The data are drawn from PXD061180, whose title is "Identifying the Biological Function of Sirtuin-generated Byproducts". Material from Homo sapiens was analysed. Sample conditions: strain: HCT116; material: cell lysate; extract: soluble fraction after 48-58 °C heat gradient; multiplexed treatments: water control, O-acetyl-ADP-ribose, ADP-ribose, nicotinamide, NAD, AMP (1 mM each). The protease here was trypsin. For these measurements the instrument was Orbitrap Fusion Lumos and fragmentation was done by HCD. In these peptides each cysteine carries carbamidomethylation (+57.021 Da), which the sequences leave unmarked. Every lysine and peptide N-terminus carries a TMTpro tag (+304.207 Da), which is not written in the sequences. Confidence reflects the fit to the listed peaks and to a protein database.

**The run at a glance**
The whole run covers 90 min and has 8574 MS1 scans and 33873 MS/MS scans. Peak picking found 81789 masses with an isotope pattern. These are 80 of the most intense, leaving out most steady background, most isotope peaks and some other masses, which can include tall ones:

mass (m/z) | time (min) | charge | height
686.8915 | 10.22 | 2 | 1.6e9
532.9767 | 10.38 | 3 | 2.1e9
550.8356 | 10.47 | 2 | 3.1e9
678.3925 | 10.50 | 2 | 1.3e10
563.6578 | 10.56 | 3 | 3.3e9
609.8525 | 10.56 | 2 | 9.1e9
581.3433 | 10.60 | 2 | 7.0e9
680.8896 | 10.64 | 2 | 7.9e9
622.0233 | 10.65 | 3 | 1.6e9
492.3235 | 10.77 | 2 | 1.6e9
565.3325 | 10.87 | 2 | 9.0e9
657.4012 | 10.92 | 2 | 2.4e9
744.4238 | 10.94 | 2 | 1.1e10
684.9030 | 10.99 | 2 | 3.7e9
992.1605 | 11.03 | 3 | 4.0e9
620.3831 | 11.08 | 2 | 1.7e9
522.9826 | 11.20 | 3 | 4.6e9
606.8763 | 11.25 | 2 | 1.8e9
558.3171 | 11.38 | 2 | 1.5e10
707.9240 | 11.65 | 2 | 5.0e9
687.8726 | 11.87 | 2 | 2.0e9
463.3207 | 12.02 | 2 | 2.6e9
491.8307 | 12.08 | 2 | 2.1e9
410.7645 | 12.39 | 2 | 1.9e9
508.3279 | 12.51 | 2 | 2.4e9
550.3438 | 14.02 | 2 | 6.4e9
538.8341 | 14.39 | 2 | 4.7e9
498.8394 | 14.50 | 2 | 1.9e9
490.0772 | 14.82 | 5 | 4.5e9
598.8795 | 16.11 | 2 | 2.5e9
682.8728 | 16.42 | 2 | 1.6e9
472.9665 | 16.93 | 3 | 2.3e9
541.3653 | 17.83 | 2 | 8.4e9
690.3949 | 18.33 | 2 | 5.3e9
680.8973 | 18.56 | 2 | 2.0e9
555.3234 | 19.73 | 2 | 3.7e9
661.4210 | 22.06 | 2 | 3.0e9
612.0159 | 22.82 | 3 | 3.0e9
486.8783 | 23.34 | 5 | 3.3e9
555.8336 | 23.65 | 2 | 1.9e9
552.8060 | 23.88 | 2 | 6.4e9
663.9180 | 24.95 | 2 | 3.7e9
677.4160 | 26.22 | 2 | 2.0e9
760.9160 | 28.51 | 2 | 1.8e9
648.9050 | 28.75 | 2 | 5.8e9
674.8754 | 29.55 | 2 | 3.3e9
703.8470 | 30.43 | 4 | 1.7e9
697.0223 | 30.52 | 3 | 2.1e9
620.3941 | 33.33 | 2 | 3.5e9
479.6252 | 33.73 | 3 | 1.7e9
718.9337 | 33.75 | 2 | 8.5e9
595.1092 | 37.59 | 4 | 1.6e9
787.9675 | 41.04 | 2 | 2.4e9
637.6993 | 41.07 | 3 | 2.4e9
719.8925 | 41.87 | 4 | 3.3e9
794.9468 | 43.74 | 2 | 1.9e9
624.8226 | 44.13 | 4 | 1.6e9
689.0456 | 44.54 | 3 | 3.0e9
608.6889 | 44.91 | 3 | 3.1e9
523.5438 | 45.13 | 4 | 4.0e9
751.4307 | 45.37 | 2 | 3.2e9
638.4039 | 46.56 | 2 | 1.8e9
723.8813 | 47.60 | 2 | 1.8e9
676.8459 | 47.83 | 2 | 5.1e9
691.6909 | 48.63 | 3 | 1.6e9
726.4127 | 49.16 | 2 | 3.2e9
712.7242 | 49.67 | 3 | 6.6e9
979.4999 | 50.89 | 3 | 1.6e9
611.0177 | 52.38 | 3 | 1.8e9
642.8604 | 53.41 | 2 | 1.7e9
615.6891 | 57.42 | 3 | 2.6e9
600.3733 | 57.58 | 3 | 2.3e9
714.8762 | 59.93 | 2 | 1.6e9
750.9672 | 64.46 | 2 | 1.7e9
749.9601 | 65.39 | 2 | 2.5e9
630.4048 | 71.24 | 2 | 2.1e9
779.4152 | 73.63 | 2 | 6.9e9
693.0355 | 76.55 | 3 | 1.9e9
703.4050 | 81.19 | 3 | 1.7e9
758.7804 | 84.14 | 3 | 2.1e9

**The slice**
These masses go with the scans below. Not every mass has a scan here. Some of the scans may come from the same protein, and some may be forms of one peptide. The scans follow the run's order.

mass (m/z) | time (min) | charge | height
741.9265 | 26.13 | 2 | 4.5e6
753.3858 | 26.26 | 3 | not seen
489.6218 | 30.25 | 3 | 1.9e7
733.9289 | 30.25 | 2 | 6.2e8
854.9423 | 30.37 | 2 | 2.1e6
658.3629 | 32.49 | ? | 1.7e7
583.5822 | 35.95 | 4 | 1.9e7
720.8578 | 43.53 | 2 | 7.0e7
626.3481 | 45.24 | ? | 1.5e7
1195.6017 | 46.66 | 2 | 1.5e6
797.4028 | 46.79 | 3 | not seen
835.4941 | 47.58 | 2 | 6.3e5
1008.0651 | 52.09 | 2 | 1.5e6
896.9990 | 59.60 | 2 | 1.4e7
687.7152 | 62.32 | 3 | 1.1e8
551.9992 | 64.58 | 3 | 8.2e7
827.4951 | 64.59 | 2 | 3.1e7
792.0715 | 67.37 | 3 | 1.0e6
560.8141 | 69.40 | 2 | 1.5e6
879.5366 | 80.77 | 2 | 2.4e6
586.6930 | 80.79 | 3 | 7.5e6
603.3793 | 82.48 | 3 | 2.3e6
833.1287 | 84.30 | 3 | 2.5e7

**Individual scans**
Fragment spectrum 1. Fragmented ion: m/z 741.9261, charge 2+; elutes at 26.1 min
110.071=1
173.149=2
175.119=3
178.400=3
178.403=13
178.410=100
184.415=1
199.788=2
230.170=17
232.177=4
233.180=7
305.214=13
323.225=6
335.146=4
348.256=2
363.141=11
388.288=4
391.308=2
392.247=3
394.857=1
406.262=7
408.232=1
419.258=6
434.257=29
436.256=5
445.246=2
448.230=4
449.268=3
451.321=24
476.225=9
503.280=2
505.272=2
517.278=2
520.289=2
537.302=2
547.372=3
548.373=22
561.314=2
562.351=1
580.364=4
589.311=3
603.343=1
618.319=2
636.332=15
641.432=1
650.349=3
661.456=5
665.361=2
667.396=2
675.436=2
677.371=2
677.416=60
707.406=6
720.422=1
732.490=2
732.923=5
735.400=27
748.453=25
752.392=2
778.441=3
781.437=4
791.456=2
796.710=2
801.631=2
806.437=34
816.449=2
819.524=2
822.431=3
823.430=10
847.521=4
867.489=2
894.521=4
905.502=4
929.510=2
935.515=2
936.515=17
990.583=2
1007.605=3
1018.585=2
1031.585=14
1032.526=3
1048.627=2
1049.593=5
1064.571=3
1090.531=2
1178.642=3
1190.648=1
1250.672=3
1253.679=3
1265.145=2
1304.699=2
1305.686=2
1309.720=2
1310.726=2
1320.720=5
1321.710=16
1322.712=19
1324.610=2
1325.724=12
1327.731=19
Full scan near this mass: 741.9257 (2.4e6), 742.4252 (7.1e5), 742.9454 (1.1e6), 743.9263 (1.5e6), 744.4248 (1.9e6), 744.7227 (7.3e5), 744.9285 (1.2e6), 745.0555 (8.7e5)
What it could be:
1. EW[Oxidation]VAPEK (90%)
From: Protein arginine N-methyltransferase 5 (PRMT5, O14744)
Peak annotations: {"451.321": "y1", "580.364": "y2", "677.416": "y3", "748.453": "y4", "847.521": "y5", "1049.593": "y6", "434.257": "b1", "636.332": "b2", "735.400": "b3", "806.437": "b4", "1032.526": "b6", "562.351": "y2-H2O", "1031.585": "y6-H2O", "618.319": "b2-H2O", "406.262": "a1", "707.406": "a3", "778.441": "a4", "732.923": "p-H2O^2+", "305.214": "whole tag"}

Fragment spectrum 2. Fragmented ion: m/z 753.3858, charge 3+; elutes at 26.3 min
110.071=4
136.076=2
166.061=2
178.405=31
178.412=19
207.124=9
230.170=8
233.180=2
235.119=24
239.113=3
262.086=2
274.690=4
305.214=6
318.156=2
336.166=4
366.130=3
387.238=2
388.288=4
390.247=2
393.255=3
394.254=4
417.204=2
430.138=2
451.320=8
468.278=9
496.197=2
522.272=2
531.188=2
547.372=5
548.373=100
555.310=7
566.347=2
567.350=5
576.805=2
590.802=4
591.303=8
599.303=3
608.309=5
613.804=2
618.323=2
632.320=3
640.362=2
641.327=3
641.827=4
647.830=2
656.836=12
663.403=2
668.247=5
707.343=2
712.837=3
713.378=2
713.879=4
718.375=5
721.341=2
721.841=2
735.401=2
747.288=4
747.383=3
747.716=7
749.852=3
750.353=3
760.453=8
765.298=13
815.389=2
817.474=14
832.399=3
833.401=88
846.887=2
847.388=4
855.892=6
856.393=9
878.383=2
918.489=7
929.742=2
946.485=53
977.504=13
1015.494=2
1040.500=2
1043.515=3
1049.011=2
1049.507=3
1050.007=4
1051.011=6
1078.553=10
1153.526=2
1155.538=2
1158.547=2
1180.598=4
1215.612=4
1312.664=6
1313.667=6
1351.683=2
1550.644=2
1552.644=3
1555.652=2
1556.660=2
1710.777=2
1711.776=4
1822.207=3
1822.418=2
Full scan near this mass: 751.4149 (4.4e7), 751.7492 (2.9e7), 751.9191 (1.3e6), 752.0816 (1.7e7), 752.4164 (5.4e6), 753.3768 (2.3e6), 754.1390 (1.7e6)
What it could be:
1. YSYDIPHTCGPDPK (99%)
From: Alpha-mannosidase 2 (MAN2A1, Q16706)
Peak annotations: {"451.320": "y1", "548.373": "y2", "274.690": "y2^2+", "663.403": "y3", "760.453": "y4", "817.474": "y5", "977.504": "y6", "1078.553": "y7", "1215.612": "y8", "608.309": "y8^2+", "1312.664": "y9", "656.836": "y9^2+", "713.378": "y10^2+", "468.278": "b1", "555.310": "b2", "718.375": "b3", "833.401": "b4", "946.485": "b5", "1180.598": "b7", "590.802": "b7^2+", "641.327": "b8^2+", "721.341": "b9^2+", "749.852": "b10^2+", "1710.777": "b12", "855.892": "b12^2+", "599.303": "y8-H2O^2+", "647.830": "y9-H2O^2+", "815.389": "b4-H2O", "632.320": "b8-H2O^2+", "846.887": "b12-H2O^2+", "918.489": "a5", "747.383": "p-H2O^3+", "747.716": "p-NH3^3+", "207.124": "PH-CO internal", "235.119": "PH internal", "239.113": "HT internal", "262.086": "TC internal", "318.156": "PHT-H2O internal", "336.166": "PHT internal", "366.130": "SYD internal", "430.138": "CGPD internal", "496.197": "PHTC internal", "110.071": "imm(H)", "136.076": "imm(Y)", "305.214": "whole tag", "641.827": "b8^2+ M+1", "721.841": "b9^2+ M+1", "750.353": "b10^2+ M+1", "856.393": "b12^2+ M+1", "1313.667": "y9 M+1", "1711.776": "b12 M+1"}

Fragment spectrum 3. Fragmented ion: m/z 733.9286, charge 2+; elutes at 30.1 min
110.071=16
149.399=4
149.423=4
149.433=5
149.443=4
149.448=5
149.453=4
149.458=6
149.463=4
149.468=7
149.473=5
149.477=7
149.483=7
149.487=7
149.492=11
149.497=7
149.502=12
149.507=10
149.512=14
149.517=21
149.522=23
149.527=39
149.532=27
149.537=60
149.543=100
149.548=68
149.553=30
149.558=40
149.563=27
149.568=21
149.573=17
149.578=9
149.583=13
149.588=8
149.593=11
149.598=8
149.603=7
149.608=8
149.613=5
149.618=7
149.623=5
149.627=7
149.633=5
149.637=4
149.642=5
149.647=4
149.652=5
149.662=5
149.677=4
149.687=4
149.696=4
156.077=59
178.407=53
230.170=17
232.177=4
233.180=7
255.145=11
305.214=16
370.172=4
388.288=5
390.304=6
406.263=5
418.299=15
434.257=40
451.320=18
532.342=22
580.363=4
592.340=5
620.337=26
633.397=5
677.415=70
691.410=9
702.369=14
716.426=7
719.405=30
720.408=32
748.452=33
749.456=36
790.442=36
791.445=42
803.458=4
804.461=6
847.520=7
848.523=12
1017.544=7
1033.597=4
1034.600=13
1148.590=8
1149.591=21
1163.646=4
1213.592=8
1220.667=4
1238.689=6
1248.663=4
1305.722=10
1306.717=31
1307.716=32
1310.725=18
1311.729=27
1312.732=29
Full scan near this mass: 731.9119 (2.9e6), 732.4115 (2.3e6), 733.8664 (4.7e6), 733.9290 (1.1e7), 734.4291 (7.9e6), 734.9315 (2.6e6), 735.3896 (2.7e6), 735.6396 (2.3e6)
Relative to scan 1, the neutral mass is about 16.00 Da lighter. Shared peaks include that scan's b1, y1, y2, y3, y4 and y5. Moved by the same mass: scan 1's b2 to 620.337, b3 to 719.405, b4 to 790.442, y6 to 1033.597.
What it could be:
1. EWVAPEK (99%)
From: Protein arginine N-methyltransferase 5 (PRMT5, O14744)
Peak annotations: {"451.320": "y1", "580.363": "y2", "677.415": "y3", "748.452": "y4", "847.520": "y5", "1033.597": "y6", "434.257": "b1", "620.337": "b2", "719.405": "b3", "790.442": "b4", "406.263": "a1", "592.340": "a2", "691.410": "a3", "305.214": "whole tag"}

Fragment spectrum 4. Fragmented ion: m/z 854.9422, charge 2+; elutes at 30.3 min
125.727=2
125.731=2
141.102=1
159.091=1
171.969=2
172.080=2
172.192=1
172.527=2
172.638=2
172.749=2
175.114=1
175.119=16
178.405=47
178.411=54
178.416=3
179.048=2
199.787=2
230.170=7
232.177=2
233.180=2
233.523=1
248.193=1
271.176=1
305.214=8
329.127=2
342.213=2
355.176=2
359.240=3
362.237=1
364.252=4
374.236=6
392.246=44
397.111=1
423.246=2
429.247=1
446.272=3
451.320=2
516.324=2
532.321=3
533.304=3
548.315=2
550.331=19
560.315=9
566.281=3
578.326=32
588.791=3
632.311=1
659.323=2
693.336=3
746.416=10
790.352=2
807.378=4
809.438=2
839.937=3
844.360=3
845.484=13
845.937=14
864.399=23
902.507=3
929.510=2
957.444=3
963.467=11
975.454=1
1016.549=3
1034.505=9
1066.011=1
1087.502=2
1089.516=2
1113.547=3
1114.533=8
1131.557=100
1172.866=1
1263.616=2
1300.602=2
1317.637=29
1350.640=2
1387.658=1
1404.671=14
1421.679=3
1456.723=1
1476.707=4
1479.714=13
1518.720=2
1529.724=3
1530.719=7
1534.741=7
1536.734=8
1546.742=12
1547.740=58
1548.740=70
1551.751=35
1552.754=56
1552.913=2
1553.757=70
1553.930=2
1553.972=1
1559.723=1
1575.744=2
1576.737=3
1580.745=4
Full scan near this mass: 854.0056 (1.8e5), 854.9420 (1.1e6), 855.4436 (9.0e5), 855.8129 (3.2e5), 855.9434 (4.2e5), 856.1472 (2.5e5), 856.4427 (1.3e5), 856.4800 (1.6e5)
What it could be:
1. SWPAVGNCSSALR (99%)
From: Hemopexin (HPX, P02790)
Peak annotations: {"175.119": "y1", "359.240": "y3", "446.272": "y4", "533.304": "y5", "693.336": "y6", "807.378": "y7", "864.399": "y8", "963.467": "y9", "1034.505": "y10", "1131.557": "y11", "566.281": "y11^2+", "1317.637": "y12", "659.323": "y12^2+", "392.246": "b1", "578.326": "b2", "746.416": "b4", "845.484": "b5", "902.507": "b6", "1016.549": "b7", "1263.616": "b9", "1350.640": "b10", "1421.679": "b11", "271.176": "y2-NH3", "342.213": "y3-NH3", "429.247": "y4-NH3", "790.352": "y7-NH3", "1113.547": "y11-H2O", "1114.533": "y11-NH3", "1300.602": "y12-NH3", "560.315": "b2-H2O", "364.252": "a1", "550.331": "a2", "845.937": "p-H2O^2+", "355.176": "WPA internal", "159.091": "imm(W)", "305.214": "whole tag"}

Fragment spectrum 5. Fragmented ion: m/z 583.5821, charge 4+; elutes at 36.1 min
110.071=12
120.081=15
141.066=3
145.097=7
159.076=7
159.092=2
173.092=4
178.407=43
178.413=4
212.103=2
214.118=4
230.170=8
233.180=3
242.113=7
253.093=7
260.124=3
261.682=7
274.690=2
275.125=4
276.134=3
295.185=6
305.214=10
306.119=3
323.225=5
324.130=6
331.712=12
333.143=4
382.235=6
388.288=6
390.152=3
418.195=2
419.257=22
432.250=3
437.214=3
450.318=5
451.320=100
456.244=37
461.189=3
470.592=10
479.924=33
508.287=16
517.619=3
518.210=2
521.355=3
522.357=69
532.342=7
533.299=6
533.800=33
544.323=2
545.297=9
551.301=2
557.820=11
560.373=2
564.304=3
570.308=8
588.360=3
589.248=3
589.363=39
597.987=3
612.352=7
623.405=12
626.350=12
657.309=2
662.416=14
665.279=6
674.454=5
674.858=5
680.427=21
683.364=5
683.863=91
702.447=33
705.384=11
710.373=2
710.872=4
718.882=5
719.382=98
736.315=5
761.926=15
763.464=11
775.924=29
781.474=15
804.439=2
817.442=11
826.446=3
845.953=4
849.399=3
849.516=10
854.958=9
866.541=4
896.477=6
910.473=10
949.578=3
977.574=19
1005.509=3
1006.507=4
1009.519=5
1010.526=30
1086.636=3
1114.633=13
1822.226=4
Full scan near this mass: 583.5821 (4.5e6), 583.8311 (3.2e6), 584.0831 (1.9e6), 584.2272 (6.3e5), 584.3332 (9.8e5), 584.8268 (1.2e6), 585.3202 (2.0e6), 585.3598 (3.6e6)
What it could be:
1. NLGLFQHHDAITGTAK (99%)
From: Alpha-mannosidase 2 (MAN2A1, Q16706)
Peak annotations: {"451.320": "y1", "522.357": "y2", "261.682": "y2^2+", "623.405": "y3", "680.427": "y4", "781.474": "y5", "419.257": "b1", "532.342": "b2", "589.363": "b3", "702.447": "b4", "849.516": "b5", "977.574": "b6", "1114.633": "b7", "557.820": "b7^2+", "626.350": "b8^2+", "683.863": "b9^2+", "456.244": "b9^3+", "719.382": "b10^2+", "479.924": "b10^3+", "775.924": "b11^2+", "517.619": "b11^3+", "826.446": "b12^2+", "551.301": "b12^3+", "854.958": "b13^2+", "570.308": "b13^3+", "662.416": "y4-H2O", "331.712": "y4-H2O^2+", "763.464": "y5-H2O", "382.235": "y5-H2O^2+", "674.858": "b9-H2O^2+", "710.373": "b10-H2O^2+", "710.872": "b10-NH3^2+", "817.442": "b12-H2O^2+", "845.953": "b13-H2O^2+", "896.477": "b14-H2O^2+", "674.454": "a4", "949.578": "a6", "1086.636": "a7", "141.066": "TG-H2O internal", "145.097": "TA-CO internal", "159.076": "TG internal", "173.092": "TA internal", "242.113": "TGT-H2O internal", "253.093": "HD internal", "260.124": "TGT internal", "275.125": "HH internal", "276.134": "FQ internal", "324.130": "HDA internal", "390.152": "HHD internal", "437.214": "HDAI internal", "461.189": "HHDA internal", "518.210": "QHHD internal", "110.071": "imm(H)", "120.081": "imm(F)", "305.214": "whole tag"}

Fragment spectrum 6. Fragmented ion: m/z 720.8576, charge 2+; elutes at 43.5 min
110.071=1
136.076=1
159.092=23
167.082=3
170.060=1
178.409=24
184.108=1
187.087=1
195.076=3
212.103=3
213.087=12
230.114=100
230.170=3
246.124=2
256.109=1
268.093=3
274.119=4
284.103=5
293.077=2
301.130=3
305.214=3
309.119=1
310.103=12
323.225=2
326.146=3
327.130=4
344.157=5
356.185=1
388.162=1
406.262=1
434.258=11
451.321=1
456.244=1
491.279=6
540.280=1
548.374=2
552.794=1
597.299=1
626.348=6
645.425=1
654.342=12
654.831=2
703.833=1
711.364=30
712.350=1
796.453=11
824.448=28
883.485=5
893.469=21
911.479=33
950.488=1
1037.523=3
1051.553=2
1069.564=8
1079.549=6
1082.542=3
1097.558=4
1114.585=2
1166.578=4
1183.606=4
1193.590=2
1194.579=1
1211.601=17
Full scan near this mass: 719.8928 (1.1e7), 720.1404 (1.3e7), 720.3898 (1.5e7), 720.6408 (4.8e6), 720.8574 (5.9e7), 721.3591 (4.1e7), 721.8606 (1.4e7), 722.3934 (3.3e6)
What it could be:
1. EGYGLSWNPN (99%)
From: Histone-binding protein RBBP4 (RBBP4, Q09028)
Peak annotations: {"230.114": "y2", "344.157": "y3", "434.258": "b1", "491.279": "b2", "654.342": "b3", "711.364": "b4", "824.448": "b5", "911.479": "b6", "1097.558": "b7", "1211.601": "b8", "212.103": "y2-H2O", "213.087": "y2-NH3", "326.146": "y3-H2O", "327.130": "y3-NH3", "893.469": "b6-H2O", "1079.549": "b7-H2O", "1193.590": "b8-H2O", "1194.579": "b8-NH3", "406.262": "a1", "626.348": "a3", "796.453": "a5", "883.485": "a6", "1069.564": "a7", "1183.606": "a8", "712.350": "p-NH3^2+", "246.124": "SW-CO internal", "256.109": "SW-H2O internal", "274.119": "SW internal", "301.130": "WN internal", "388.162": "SWN internal", "136.076": "imm(Y)", "159.092": "imm(W)", "305.214": "whole tag"}

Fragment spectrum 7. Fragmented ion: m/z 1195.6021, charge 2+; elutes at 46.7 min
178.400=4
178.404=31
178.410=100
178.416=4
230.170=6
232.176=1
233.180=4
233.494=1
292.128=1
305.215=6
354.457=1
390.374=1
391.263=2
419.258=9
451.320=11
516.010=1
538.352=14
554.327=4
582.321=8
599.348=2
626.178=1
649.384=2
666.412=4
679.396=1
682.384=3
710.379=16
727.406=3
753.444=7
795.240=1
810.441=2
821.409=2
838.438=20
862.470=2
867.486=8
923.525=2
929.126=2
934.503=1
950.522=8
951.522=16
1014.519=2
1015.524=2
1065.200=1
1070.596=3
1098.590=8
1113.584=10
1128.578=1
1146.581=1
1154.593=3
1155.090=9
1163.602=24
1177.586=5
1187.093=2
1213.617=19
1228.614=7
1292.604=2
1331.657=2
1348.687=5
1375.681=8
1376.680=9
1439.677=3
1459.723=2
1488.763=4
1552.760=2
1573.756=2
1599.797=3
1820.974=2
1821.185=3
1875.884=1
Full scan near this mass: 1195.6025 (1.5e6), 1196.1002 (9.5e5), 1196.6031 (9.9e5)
What it could be:
1. NYQQLFDYM[Oxidation]NSQSK (99%)
From: Alpha-mannosidase 2 (MAN2A1, Q16706)
Peak annotations: {"451.320": "y1", "538.352": "y2", "666.412": "y3", "753.444": "y4", "867.486": "y5", "1014.519": "y6", "1177.586": "y7", "1292.604": "y8", "1439.677": "y9", "1552.760": "y10", "419.258": "b1", "582.321": "b2", "710.379": "b3", "838.438": "b4", "951.522": "b5", "1098.590": "b6", "1213.617": "b7", "1376.680": "b8", "649.384": "y3-NH3", "950.522": "y6-CH4SO", "1113.584": "y7-CH4SO", "1228.614": "y8-CH4SO", "1375.681": "y9-CH4SO", "1488.763": "y10-CH4SO", "821.409": "b4-NH3", "934.503": "b5-NH3", "1459.723": "b9-CH4SO", "1573.756": "b10-CH4SO", "1875.884": "b13-CH4SO", "391.263": "a1", "554.327": "a2", "682.384": "a3", "810.441": "a4", "923.525": "a5", "1070.596": "a6", "1348.687": "a8", "1163.602": "p-CH4SO^2+", "1187.093": "p-NH3^2+", "305.215": "whole tag", "1015.524": "y6 M+1"}

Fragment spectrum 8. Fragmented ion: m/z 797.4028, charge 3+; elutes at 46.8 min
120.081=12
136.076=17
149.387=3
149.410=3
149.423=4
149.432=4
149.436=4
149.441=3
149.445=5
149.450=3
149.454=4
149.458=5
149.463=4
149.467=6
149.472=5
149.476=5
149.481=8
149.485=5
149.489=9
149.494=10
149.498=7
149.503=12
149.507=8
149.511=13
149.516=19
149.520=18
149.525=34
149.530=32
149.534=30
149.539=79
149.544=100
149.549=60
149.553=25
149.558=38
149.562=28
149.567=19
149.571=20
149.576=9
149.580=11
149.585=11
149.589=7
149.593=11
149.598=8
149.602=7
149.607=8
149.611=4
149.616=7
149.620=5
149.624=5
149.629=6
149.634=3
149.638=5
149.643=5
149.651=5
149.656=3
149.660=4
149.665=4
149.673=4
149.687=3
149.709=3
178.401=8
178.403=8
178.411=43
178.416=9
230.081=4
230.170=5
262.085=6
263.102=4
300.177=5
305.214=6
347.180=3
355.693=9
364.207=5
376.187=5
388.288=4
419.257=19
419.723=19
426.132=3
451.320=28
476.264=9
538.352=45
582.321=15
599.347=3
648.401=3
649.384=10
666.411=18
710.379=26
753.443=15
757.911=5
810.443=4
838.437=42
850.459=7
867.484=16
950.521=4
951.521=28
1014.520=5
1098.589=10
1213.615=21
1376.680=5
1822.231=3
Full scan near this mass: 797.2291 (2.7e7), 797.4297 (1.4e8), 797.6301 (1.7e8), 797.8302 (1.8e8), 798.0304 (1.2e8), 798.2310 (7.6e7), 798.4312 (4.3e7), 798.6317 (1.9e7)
The same neutral mass as scan 7, in a different charge state and at about the same time. Shared peaks include that scan's b7, b8, y1, y2, y3, y4, y5 and y6.
What it could be:
1. NYQQLFDYM[Oxidation]NSQSK (99%)
From: Alpha-mannosidase 2 (MAN2A1, Q16706)
Peak annotations: {"451.320": "y1", "538.352": "y2", "666.411": "y3", "753.443": "y4", "867.484": "y5", "1014.520": "y6", "419.257": "b1", "582.321": "b2", "710.379": "b3", "838.437": "b4", "951.521": "b5", "1098.589": "b6", "1213.615": "b7", "1376.680": "b8", "648.401": "y3-H2O", "649.384": "y3-NH3", "850.459": "y5-NH3", "950.521": "y6-CH4SO", "810.443": "a4", "376.187": "LFD internal", "426.132": "DYM[Oxidation] internal", "120.081": "imm(F)", "136.076": "imm(Y)", "305.214": "whole tag"}

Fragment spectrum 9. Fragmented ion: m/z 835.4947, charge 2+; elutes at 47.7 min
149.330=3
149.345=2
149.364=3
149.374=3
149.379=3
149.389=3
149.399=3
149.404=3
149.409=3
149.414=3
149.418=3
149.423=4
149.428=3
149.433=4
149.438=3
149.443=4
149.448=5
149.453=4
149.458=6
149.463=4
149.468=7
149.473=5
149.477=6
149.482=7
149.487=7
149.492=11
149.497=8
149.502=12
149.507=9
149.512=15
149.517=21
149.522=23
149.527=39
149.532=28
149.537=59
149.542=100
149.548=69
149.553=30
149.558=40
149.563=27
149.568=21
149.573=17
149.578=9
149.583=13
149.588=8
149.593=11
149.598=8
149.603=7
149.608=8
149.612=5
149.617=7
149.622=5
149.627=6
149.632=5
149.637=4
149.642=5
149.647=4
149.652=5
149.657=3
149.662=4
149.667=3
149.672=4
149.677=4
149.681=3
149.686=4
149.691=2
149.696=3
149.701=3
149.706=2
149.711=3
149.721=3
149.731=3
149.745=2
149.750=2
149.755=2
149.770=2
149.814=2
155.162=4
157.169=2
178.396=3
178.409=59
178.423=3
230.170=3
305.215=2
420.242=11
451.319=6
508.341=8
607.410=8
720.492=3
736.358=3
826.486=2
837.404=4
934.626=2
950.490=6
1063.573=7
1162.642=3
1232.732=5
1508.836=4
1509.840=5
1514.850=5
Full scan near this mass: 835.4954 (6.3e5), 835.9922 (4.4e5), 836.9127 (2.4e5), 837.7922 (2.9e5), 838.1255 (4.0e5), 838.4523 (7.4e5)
What it could be:
1. DW[Oxidation]NTLIVGK (40%)
2. anything else (60%)
From: Protein arginine N-methyltransferase 5 (PRMT5, O14744), if the peptide is right
Peak annotations: {"451.319": "y1", "508.341": "y2", "607.410": "y3", "720.492": "y4", "934.626": "y6", "420.242": "b1", "736.358": "b3", "837.404": "b4", "950.490": "b5", "1063.573": "b6", "1162.642": "b7", "1232.732": "y8-H2O", "826.486": "p-H2O^2+", "305.215": "whole tag"}

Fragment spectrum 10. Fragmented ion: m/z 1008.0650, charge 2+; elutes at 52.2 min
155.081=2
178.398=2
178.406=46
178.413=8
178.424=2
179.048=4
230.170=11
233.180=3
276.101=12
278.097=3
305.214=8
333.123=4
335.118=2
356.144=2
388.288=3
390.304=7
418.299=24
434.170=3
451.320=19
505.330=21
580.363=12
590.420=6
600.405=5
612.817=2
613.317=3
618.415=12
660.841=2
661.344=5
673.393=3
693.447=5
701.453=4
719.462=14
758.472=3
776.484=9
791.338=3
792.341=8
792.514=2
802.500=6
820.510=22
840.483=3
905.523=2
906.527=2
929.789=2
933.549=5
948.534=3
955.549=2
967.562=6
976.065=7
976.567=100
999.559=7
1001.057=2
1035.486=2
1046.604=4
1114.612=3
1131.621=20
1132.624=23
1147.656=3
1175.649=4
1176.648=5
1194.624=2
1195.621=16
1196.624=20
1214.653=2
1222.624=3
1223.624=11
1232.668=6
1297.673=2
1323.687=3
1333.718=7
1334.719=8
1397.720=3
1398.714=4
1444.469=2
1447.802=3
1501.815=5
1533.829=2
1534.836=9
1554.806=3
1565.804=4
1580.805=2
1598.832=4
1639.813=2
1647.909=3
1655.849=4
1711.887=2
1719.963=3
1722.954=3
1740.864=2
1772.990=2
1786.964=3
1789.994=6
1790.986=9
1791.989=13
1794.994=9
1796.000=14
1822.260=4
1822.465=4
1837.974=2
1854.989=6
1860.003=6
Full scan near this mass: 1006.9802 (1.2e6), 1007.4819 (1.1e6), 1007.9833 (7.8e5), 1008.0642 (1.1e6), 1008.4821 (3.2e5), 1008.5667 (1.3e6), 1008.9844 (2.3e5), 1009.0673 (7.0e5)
What it could be:
1. LSITTPEEM[Oxidation]IEK (99%)
From: Coxsackievirus and adenovirus receptor (CXADR, P78310)
Peak annotations: {"451.320": "y1", "580.363": "y2", "693.447": "y3", "840.483": "y4", "1195.621": "y7", "1397.720": "y9", "418.299": "b1", "505.330": "b2", "618.415": "b3", "719.462": "b4", "820.510": "b5", "1046.604": "b7", "1175.649": "b8", "776.484": "y4-CH4SO", "905.523": "y5-CH4SO", "1131.621": "y7-CH4SO", "1232.668": "y8-CH4SO", "1333.718": "y9-CH4SO", "1533.829": "y11-CH4SO", "1580.805": "y11-NH3", "600.405": "b3-H2O", "701.453": "b4-H2O", "802.500": "b5-H2O", "390.304": "a1", "590.420": "a3", "792.514": "a5", "1147.656": "a8", "976.065": "p-CH4SO^2+", "999.559": "p-NH3^2+", "356.144": "PEE internal", "305.214": "whole tag", "906.527": "y5-CH4SO M+1", "1132.624": "y7-CH4SO M+1", "1176.648": "b8 M+1", "1196.624": "y7 M+1", "1334.719": "y9-CH4SO M+1", "1398.714": "y9 M+1"}

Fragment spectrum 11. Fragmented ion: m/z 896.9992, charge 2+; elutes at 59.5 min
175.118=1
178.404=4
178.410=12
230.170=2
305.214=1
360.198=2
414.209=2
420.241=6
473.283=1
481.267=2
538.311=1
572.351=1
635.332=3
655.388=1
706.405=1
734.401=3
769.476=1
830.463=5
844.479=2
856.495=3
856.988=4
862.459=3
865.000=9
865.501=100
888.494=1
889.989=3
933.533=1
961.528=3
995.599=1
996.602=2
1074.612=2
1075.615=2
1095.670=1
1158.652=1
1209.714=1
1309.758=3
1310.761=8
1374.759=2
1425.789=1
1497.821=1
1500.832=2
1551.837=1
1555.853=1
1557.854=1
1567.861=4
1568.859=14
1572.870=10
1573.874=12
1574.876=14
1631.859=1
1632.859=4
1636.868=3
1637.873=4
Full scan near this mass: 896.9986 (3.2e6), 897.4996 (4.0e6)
What it could be:
1. DTNVQVLM[Oxidation]VLGAGR (90%)
From: Protein arginine N-methyltransferase 5 (PRMT5, O14744)
Peak annotations: {"175.118": "y1", "360.198": "y4", "473.283": "y5", "572.351": "y6", "420.241": "b1", "635.332": "b3", "734.401": "b4", "862.459": "b5", "961.528": "b6", "1074.612": "b7", "655.388": "y7-CH4SO", "995.599": "y10-CH4SO", "1309.758": "y13-CH4SO", "706.405": "a4", "933.533": "a6", "865.000": "p-CH4SO^2+", "888.494": "p-NH3^2+", "305.214": "whole tag"}

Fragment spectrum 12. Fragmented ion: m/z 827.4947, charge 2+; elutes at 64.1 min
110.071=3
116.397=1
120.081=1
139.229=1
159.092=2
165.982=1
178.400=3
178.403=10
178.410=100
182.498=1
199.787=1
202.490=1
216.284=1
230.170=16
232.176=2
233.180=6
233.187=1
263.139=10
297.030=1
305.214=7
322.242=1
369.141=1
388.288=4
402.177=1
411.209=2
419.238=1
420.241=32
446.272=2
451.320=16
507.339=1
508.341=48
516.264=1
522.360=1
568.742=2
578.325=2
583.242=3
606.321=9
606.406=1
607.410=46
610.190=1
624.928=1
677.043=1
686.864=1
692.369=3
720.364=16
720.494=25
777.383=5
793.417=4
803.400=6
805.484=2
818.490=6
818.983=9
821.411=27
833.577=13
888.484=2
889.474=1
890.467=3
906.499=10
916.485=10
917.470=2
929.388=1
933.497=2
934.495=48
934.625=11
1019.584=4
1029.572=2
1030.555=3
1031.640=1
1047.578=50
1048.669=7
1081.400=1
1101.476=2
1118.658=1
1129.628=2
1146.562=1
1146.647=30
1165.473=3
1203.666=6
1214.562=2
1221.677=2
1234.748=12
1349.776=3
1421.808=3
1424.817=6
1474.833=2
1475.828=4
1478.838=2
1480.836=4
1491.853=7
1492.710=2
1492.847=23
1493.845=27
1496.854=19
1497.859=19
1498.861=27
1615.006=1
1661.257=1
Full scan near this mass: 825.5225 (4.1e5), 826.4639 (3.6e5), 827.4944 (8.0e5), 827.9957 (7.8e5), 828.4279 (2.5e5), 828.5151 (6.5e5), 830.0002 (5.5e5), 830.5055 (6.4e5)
What it could be:
1. DWNTLIVGK (99%)
From: Protein arginine N-methyltransferase 5 (PRMT5, O14744)
Peak annotations: {"451.320": "y1", "508.341": "y2", "607.410": "y3", "720.494": "y4", "833.577": "y5", "934.625": "y6", "1048.669": "y7", "1234.748": "y8", "420.241": "b1", "606.321": "b2", "720.364": "b3", "821.411": "b4", "934.495": "b5", "1047.578": "b6", "1146.647": "b7", "1203.666": "b8", "1031.640": "y7-NH3", "803.400": "b4-H2O", "916.485": "b5-H2O", "917.470": "b5-NH3", "1029.572": "b6-H2O", "1030.555": "b6-NH3", "1129.628": "b7-NH3", "578.325": "a2", "692.369": "a3", "793.417": "a4", "906.499": "a5", "1019.584": "a6", "1118.658": "a7", "818.490": "p-H2O^2+", "818.983": "p-NH3^2+", "402.177": "WNT internal", "159.092": "imm(W)", "305.214": "whole tag"}

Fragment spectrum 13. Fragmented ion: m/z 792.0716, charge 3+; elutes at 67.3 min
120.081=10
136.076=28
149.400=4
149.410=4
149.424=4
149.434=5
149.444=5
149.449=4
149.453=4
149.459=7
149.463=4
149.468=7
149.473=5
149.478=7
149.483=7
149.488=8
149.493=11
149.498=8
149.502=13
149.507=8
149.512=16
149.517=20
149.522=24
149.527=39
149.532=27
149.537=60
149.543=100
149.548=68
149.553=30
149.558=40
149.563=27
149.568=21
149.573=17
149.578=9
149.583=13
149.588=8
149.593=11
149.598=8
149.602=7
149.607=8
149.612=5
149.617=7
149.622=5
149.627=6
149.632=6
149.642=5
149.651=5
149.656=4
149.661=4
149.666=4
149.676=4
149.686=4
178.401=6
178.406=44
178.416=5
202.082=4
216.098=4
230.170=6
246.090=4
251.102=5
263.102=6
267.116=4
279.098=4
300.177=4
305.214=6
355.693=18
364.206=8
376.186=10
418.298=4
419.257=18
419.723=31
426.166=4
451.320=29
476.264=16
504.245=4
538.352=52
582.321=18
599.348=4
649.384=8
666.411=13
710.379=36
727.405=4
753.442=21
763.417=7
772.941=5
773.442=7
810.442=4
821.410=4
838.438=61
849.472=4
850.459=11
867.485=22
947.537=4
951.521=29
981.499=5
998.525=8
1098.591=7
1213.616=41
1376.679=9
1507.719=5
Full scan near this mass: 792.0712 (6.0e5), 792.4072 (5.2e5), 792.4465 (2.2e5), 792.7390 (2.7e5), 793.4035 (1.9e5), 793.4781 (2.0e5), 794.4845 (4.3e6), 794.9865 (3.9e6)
Compared with scan 8, this peptide measures about 15.99 Da lighter. Shared peaks include that scan's b6, b7, b8, y1, y2, y3, y4 and y5. Shifted by that mass: that scan's y6 to 998.525.
What it could be:
1. NYQQLFDYMNSQSK (99%)
From: Alpha-mannosidase 2 (MAN2A1, Q16706)
Peak annotations: {"451.320": "y1", "538.352": "y2", "666.411": "y3", "753.442": "y4", "867.485": "y5", "998.525": "y6", "419.257": "b1", "582.321": "b2", "710.379": "b3", "838.438": "b4", "951.521": "b5", "1098.591": "b6", "1213.616": "b7", "1376.679": "b8", "1507.719": "b9", "649.384": "y3-NH3", "849.472": "y5-H2O", "850.459": "y5-NH3", "981.499": "y6-NH3", "821.410": "b4-NH3", "810.442": "a4", "376.186": "LFD internal", "426.166": "FDY internal", "504.245": "QLFD internal", "120.081": "imm(F)", "136.076": "imm(Y)", "305.214": "whole tag"}

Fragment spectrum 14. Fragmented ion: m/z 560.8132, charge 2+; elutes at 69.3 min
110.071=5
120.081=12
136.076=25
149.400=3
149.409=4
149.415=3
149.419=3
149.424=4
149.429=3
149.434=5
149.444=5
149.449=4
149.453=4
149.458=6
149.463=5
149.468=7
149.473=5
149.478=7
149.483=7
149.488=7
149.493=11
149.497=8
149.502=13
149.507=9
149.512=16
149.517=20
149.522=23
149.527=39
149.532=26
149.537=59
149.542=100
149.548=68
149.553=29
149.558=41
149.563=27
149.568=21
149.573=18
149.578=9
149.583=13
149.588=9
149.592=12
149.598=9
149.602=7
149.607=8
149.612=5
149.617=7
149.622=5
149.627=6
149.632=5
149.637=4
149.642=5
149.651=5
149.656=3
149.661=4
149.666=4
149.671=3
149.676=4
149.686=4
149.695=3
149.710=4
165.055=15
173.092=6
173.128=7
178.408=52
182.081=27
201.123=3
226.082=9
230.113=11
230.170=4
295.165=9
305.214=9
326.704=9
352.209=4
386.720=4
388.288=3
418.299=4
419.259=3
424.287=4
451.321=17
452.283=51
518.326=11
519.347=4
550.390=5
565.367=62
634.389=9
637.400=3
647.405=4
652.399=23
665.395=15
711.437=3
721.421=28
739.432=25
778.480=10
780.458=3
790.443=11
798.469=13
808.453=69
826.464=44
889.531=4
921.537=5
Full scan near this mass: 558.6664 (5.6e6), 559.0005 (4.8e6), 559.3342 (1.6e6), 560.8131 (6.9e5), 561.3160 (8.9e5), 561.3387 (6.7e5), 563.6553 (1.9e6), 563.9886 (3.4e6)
What it could be:
1. FLSSSLY (99%)
From: Alpha-mannosidase 2 (MAN2A1, Q16706)
Peak annotations: {"182.081": "y1", "295.165": "y2", "452.283": "b1", "565.367": "b2", "652.399": "b3", "739.432": "b4", "826.464": "b5", "634.389": "b3-H2O", "721.421": "b4-H2O", "808.453": "b5-H2O", "921.537": "b6-H2O", "424.287": "a1", "711.437": "a4", "798.469": "a5", "120.081": "imm(F)", "136.076": "imm(Y)", "305.214": "whole tag"}

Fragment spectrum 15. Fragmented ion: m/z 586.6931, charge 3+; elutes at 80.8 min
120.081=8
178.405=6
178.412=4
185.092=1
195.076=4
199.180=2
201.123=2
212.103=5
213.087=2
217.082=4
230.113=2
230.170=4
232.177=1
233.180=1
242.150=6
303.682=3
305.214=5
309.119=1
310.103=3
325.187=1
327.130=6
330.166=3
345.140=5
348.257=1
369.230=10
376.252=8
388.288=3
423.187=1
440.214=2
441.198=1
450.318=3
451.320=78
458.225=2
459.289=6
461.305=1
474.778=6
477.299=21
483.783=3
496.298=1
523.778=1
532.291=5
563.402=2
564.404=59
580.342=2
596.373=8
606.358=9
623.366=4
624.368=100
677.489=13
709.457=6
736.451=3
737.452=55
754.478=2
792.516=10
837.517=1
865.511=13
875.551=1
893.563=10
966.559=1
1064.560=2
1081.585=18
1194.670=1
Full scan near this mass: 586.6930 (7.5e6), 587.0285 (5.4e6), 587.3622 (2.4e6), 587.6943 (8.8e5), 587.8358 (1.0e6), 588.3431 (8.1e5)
What it could be:
1. ATFLQTDLLK (99%)
From: Zinc finger ZZ-type and EF-hand domain-containing protein 1 (ZZEF1, O43149)
Peak annotations: {"451.320": "y1", "564.404": "y2", "677.489": "y3", "792.516": "y4", "893.563": "y5", "376.252": "b1", "477.299": "b2", "624.368": "b3", "737.452": "b4", "865.511": "b5", "966.559": "b6", "1081.585": "b7", "1194.670": "b8", "875.551": "y5-H2O", "459.289": "b2-H2O", "606.358": "b3-H2O", "1064.560": "b7-NH3", "348.257": "a1", "596.373": "a3", "709.457": "a4", "837.517": "a5", "212.103": "QT-H2O internal", "217.082": "TD internal", "230.113": "QT internal", "242.150": "LQ internal", "327.130": "QTD-H2O internal", "330.166": "TDL internal", "345.140": "QTD internal", "458.225": "LQTD internal", "120.081": "imm(F)", "305.214": "whole tag"}

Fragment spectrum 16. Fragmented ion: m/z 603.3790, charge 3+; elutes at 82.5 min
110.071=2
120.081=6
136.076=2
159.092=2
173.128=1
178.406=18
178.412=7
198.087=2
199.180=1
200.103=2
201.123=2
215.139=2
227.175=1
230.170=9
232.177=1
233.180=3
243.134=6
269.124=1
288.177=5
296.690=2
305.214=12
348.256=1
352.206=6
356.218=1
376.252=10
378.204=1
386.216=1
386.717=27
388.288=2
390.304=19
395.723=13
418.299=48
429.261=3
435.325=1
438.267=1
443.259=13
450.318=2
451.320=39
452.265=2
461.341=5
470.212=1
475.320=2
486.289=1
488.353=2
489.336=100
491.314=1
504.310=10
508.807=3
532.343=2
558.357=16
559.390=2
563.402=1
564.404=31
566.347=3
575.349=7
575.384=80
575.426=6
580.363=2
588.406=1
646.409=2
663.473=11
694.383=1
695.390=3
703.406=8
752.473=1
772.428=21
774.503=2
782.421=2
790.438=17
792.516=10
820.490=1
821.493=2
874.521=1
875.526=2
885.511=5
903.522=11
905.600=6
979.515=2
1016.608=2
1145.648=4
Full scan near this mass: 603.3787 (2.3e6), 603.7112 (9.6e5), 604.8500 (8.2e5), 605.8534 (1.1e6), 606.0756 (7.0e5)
What it could be:
1. AQAQSILEVLK (99%)
From: Zinc finger ZZ-type and EF-hand domain-containing protein 1 (ZZEF1, O43149)
Peak annotations: {"451.320": "y1", "564.404": "y2", "663.473": "y3", "792.516": "y4", "905.600": "y5", "376.252": "b1", "504.310": "b2", "575.349": "b3", "703.406": "b4", "790.438": "b5", "903.522": "b6", "1016.608": "b7", "1145.648": "b8", "774.503": "y4-H2O", "772.428": "b5-H2O", "885.511": "b6-H2O", "348.256": "a1", "875.526": "a6", "356.218": "ILE internal", "305.214": "whole tag"}

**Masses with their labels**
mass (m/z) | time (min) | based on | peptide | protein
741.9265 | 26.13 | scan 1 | EW[Oxidation]VAPEK | PRMT5
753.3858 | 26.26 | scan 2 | YSYDIPHTCGPDPK | MAN2A1
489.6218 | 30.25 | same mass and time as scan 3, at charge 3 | EWVAPEK | PRMT5
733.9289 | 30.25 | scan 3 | EWVAPEK | PRMT5
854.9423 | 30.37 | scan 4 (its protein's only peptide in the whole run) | SWPAVGNCSSALR | HPX (rests on one peptide)
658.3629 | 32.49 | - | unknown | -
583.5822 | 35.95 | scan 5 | NLGLFQHHDAITGTAK | MAN2A1
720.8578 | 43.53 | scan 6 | EGYGLSWNPN | RBBP4
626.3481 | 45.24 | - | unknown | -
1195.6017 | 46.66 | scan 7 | NYQQLFDYM[Oxidation]NSQSK | MAN2A1
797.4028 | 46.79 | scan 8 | NYQQLFDYM[Oxidation]NSQSK | MAN2A1
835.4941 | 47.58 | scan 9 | DW[Oxidation]NTLIVGK (only a guess) | PRMT5, if the peptide is right
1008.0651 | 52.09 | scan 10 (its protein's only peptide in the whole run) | LSITTPEEM[Oxidation]IEK | CXADR (rests on one peptide)
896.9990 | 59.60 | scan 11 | DTNVQVLM[Oxidation]VLGAGR | PRMT5
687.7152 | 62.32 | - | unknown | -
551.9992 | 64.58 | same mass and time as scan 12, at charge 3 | DWNTLIVGK | PRMT5
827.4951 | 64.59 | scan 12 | DWNTLIVGK | PRMT5
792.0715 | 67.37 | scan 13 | NYQQLFDYMNSQSK | MAN2A1
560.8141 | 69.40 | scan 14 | FLSSSLY | MAN2A1
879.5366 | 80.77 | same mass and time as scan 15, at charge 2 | ATFLQTDLLK | ZZEF1
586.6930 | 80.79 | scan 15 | ATFLQTDLLK | ZZEF1
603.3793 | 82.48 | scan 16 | AQAQSILEVLK | ZZEF1
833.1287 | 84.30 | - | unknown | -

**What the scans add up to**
- Scans 1, 3, 11 and 12: 3 peptides of Protein arginine N-methyltransferase 5 (PRMT5, O14744). These scans cover residues 77-85, 355-368 and 422-428 of its 637 residues. Scan 9 may belong here too.
- Scans 2, 5, 7, 8, 13 and 14: 4 peptides of Alpha-mannosidase 2 (MAN2A1, Q16706). These scans cover residues 352-365, 441-454, 547-553 and 562-577 of its 1144 residues.
- Scans 15 and 16: 2 peptides of Zinc finger ZZ-type and EF-hand domain-containing protein 1 (ZZEF1, O43149). These scans cover residues 1583-1593 and 2373-2382 of its 2961 residues.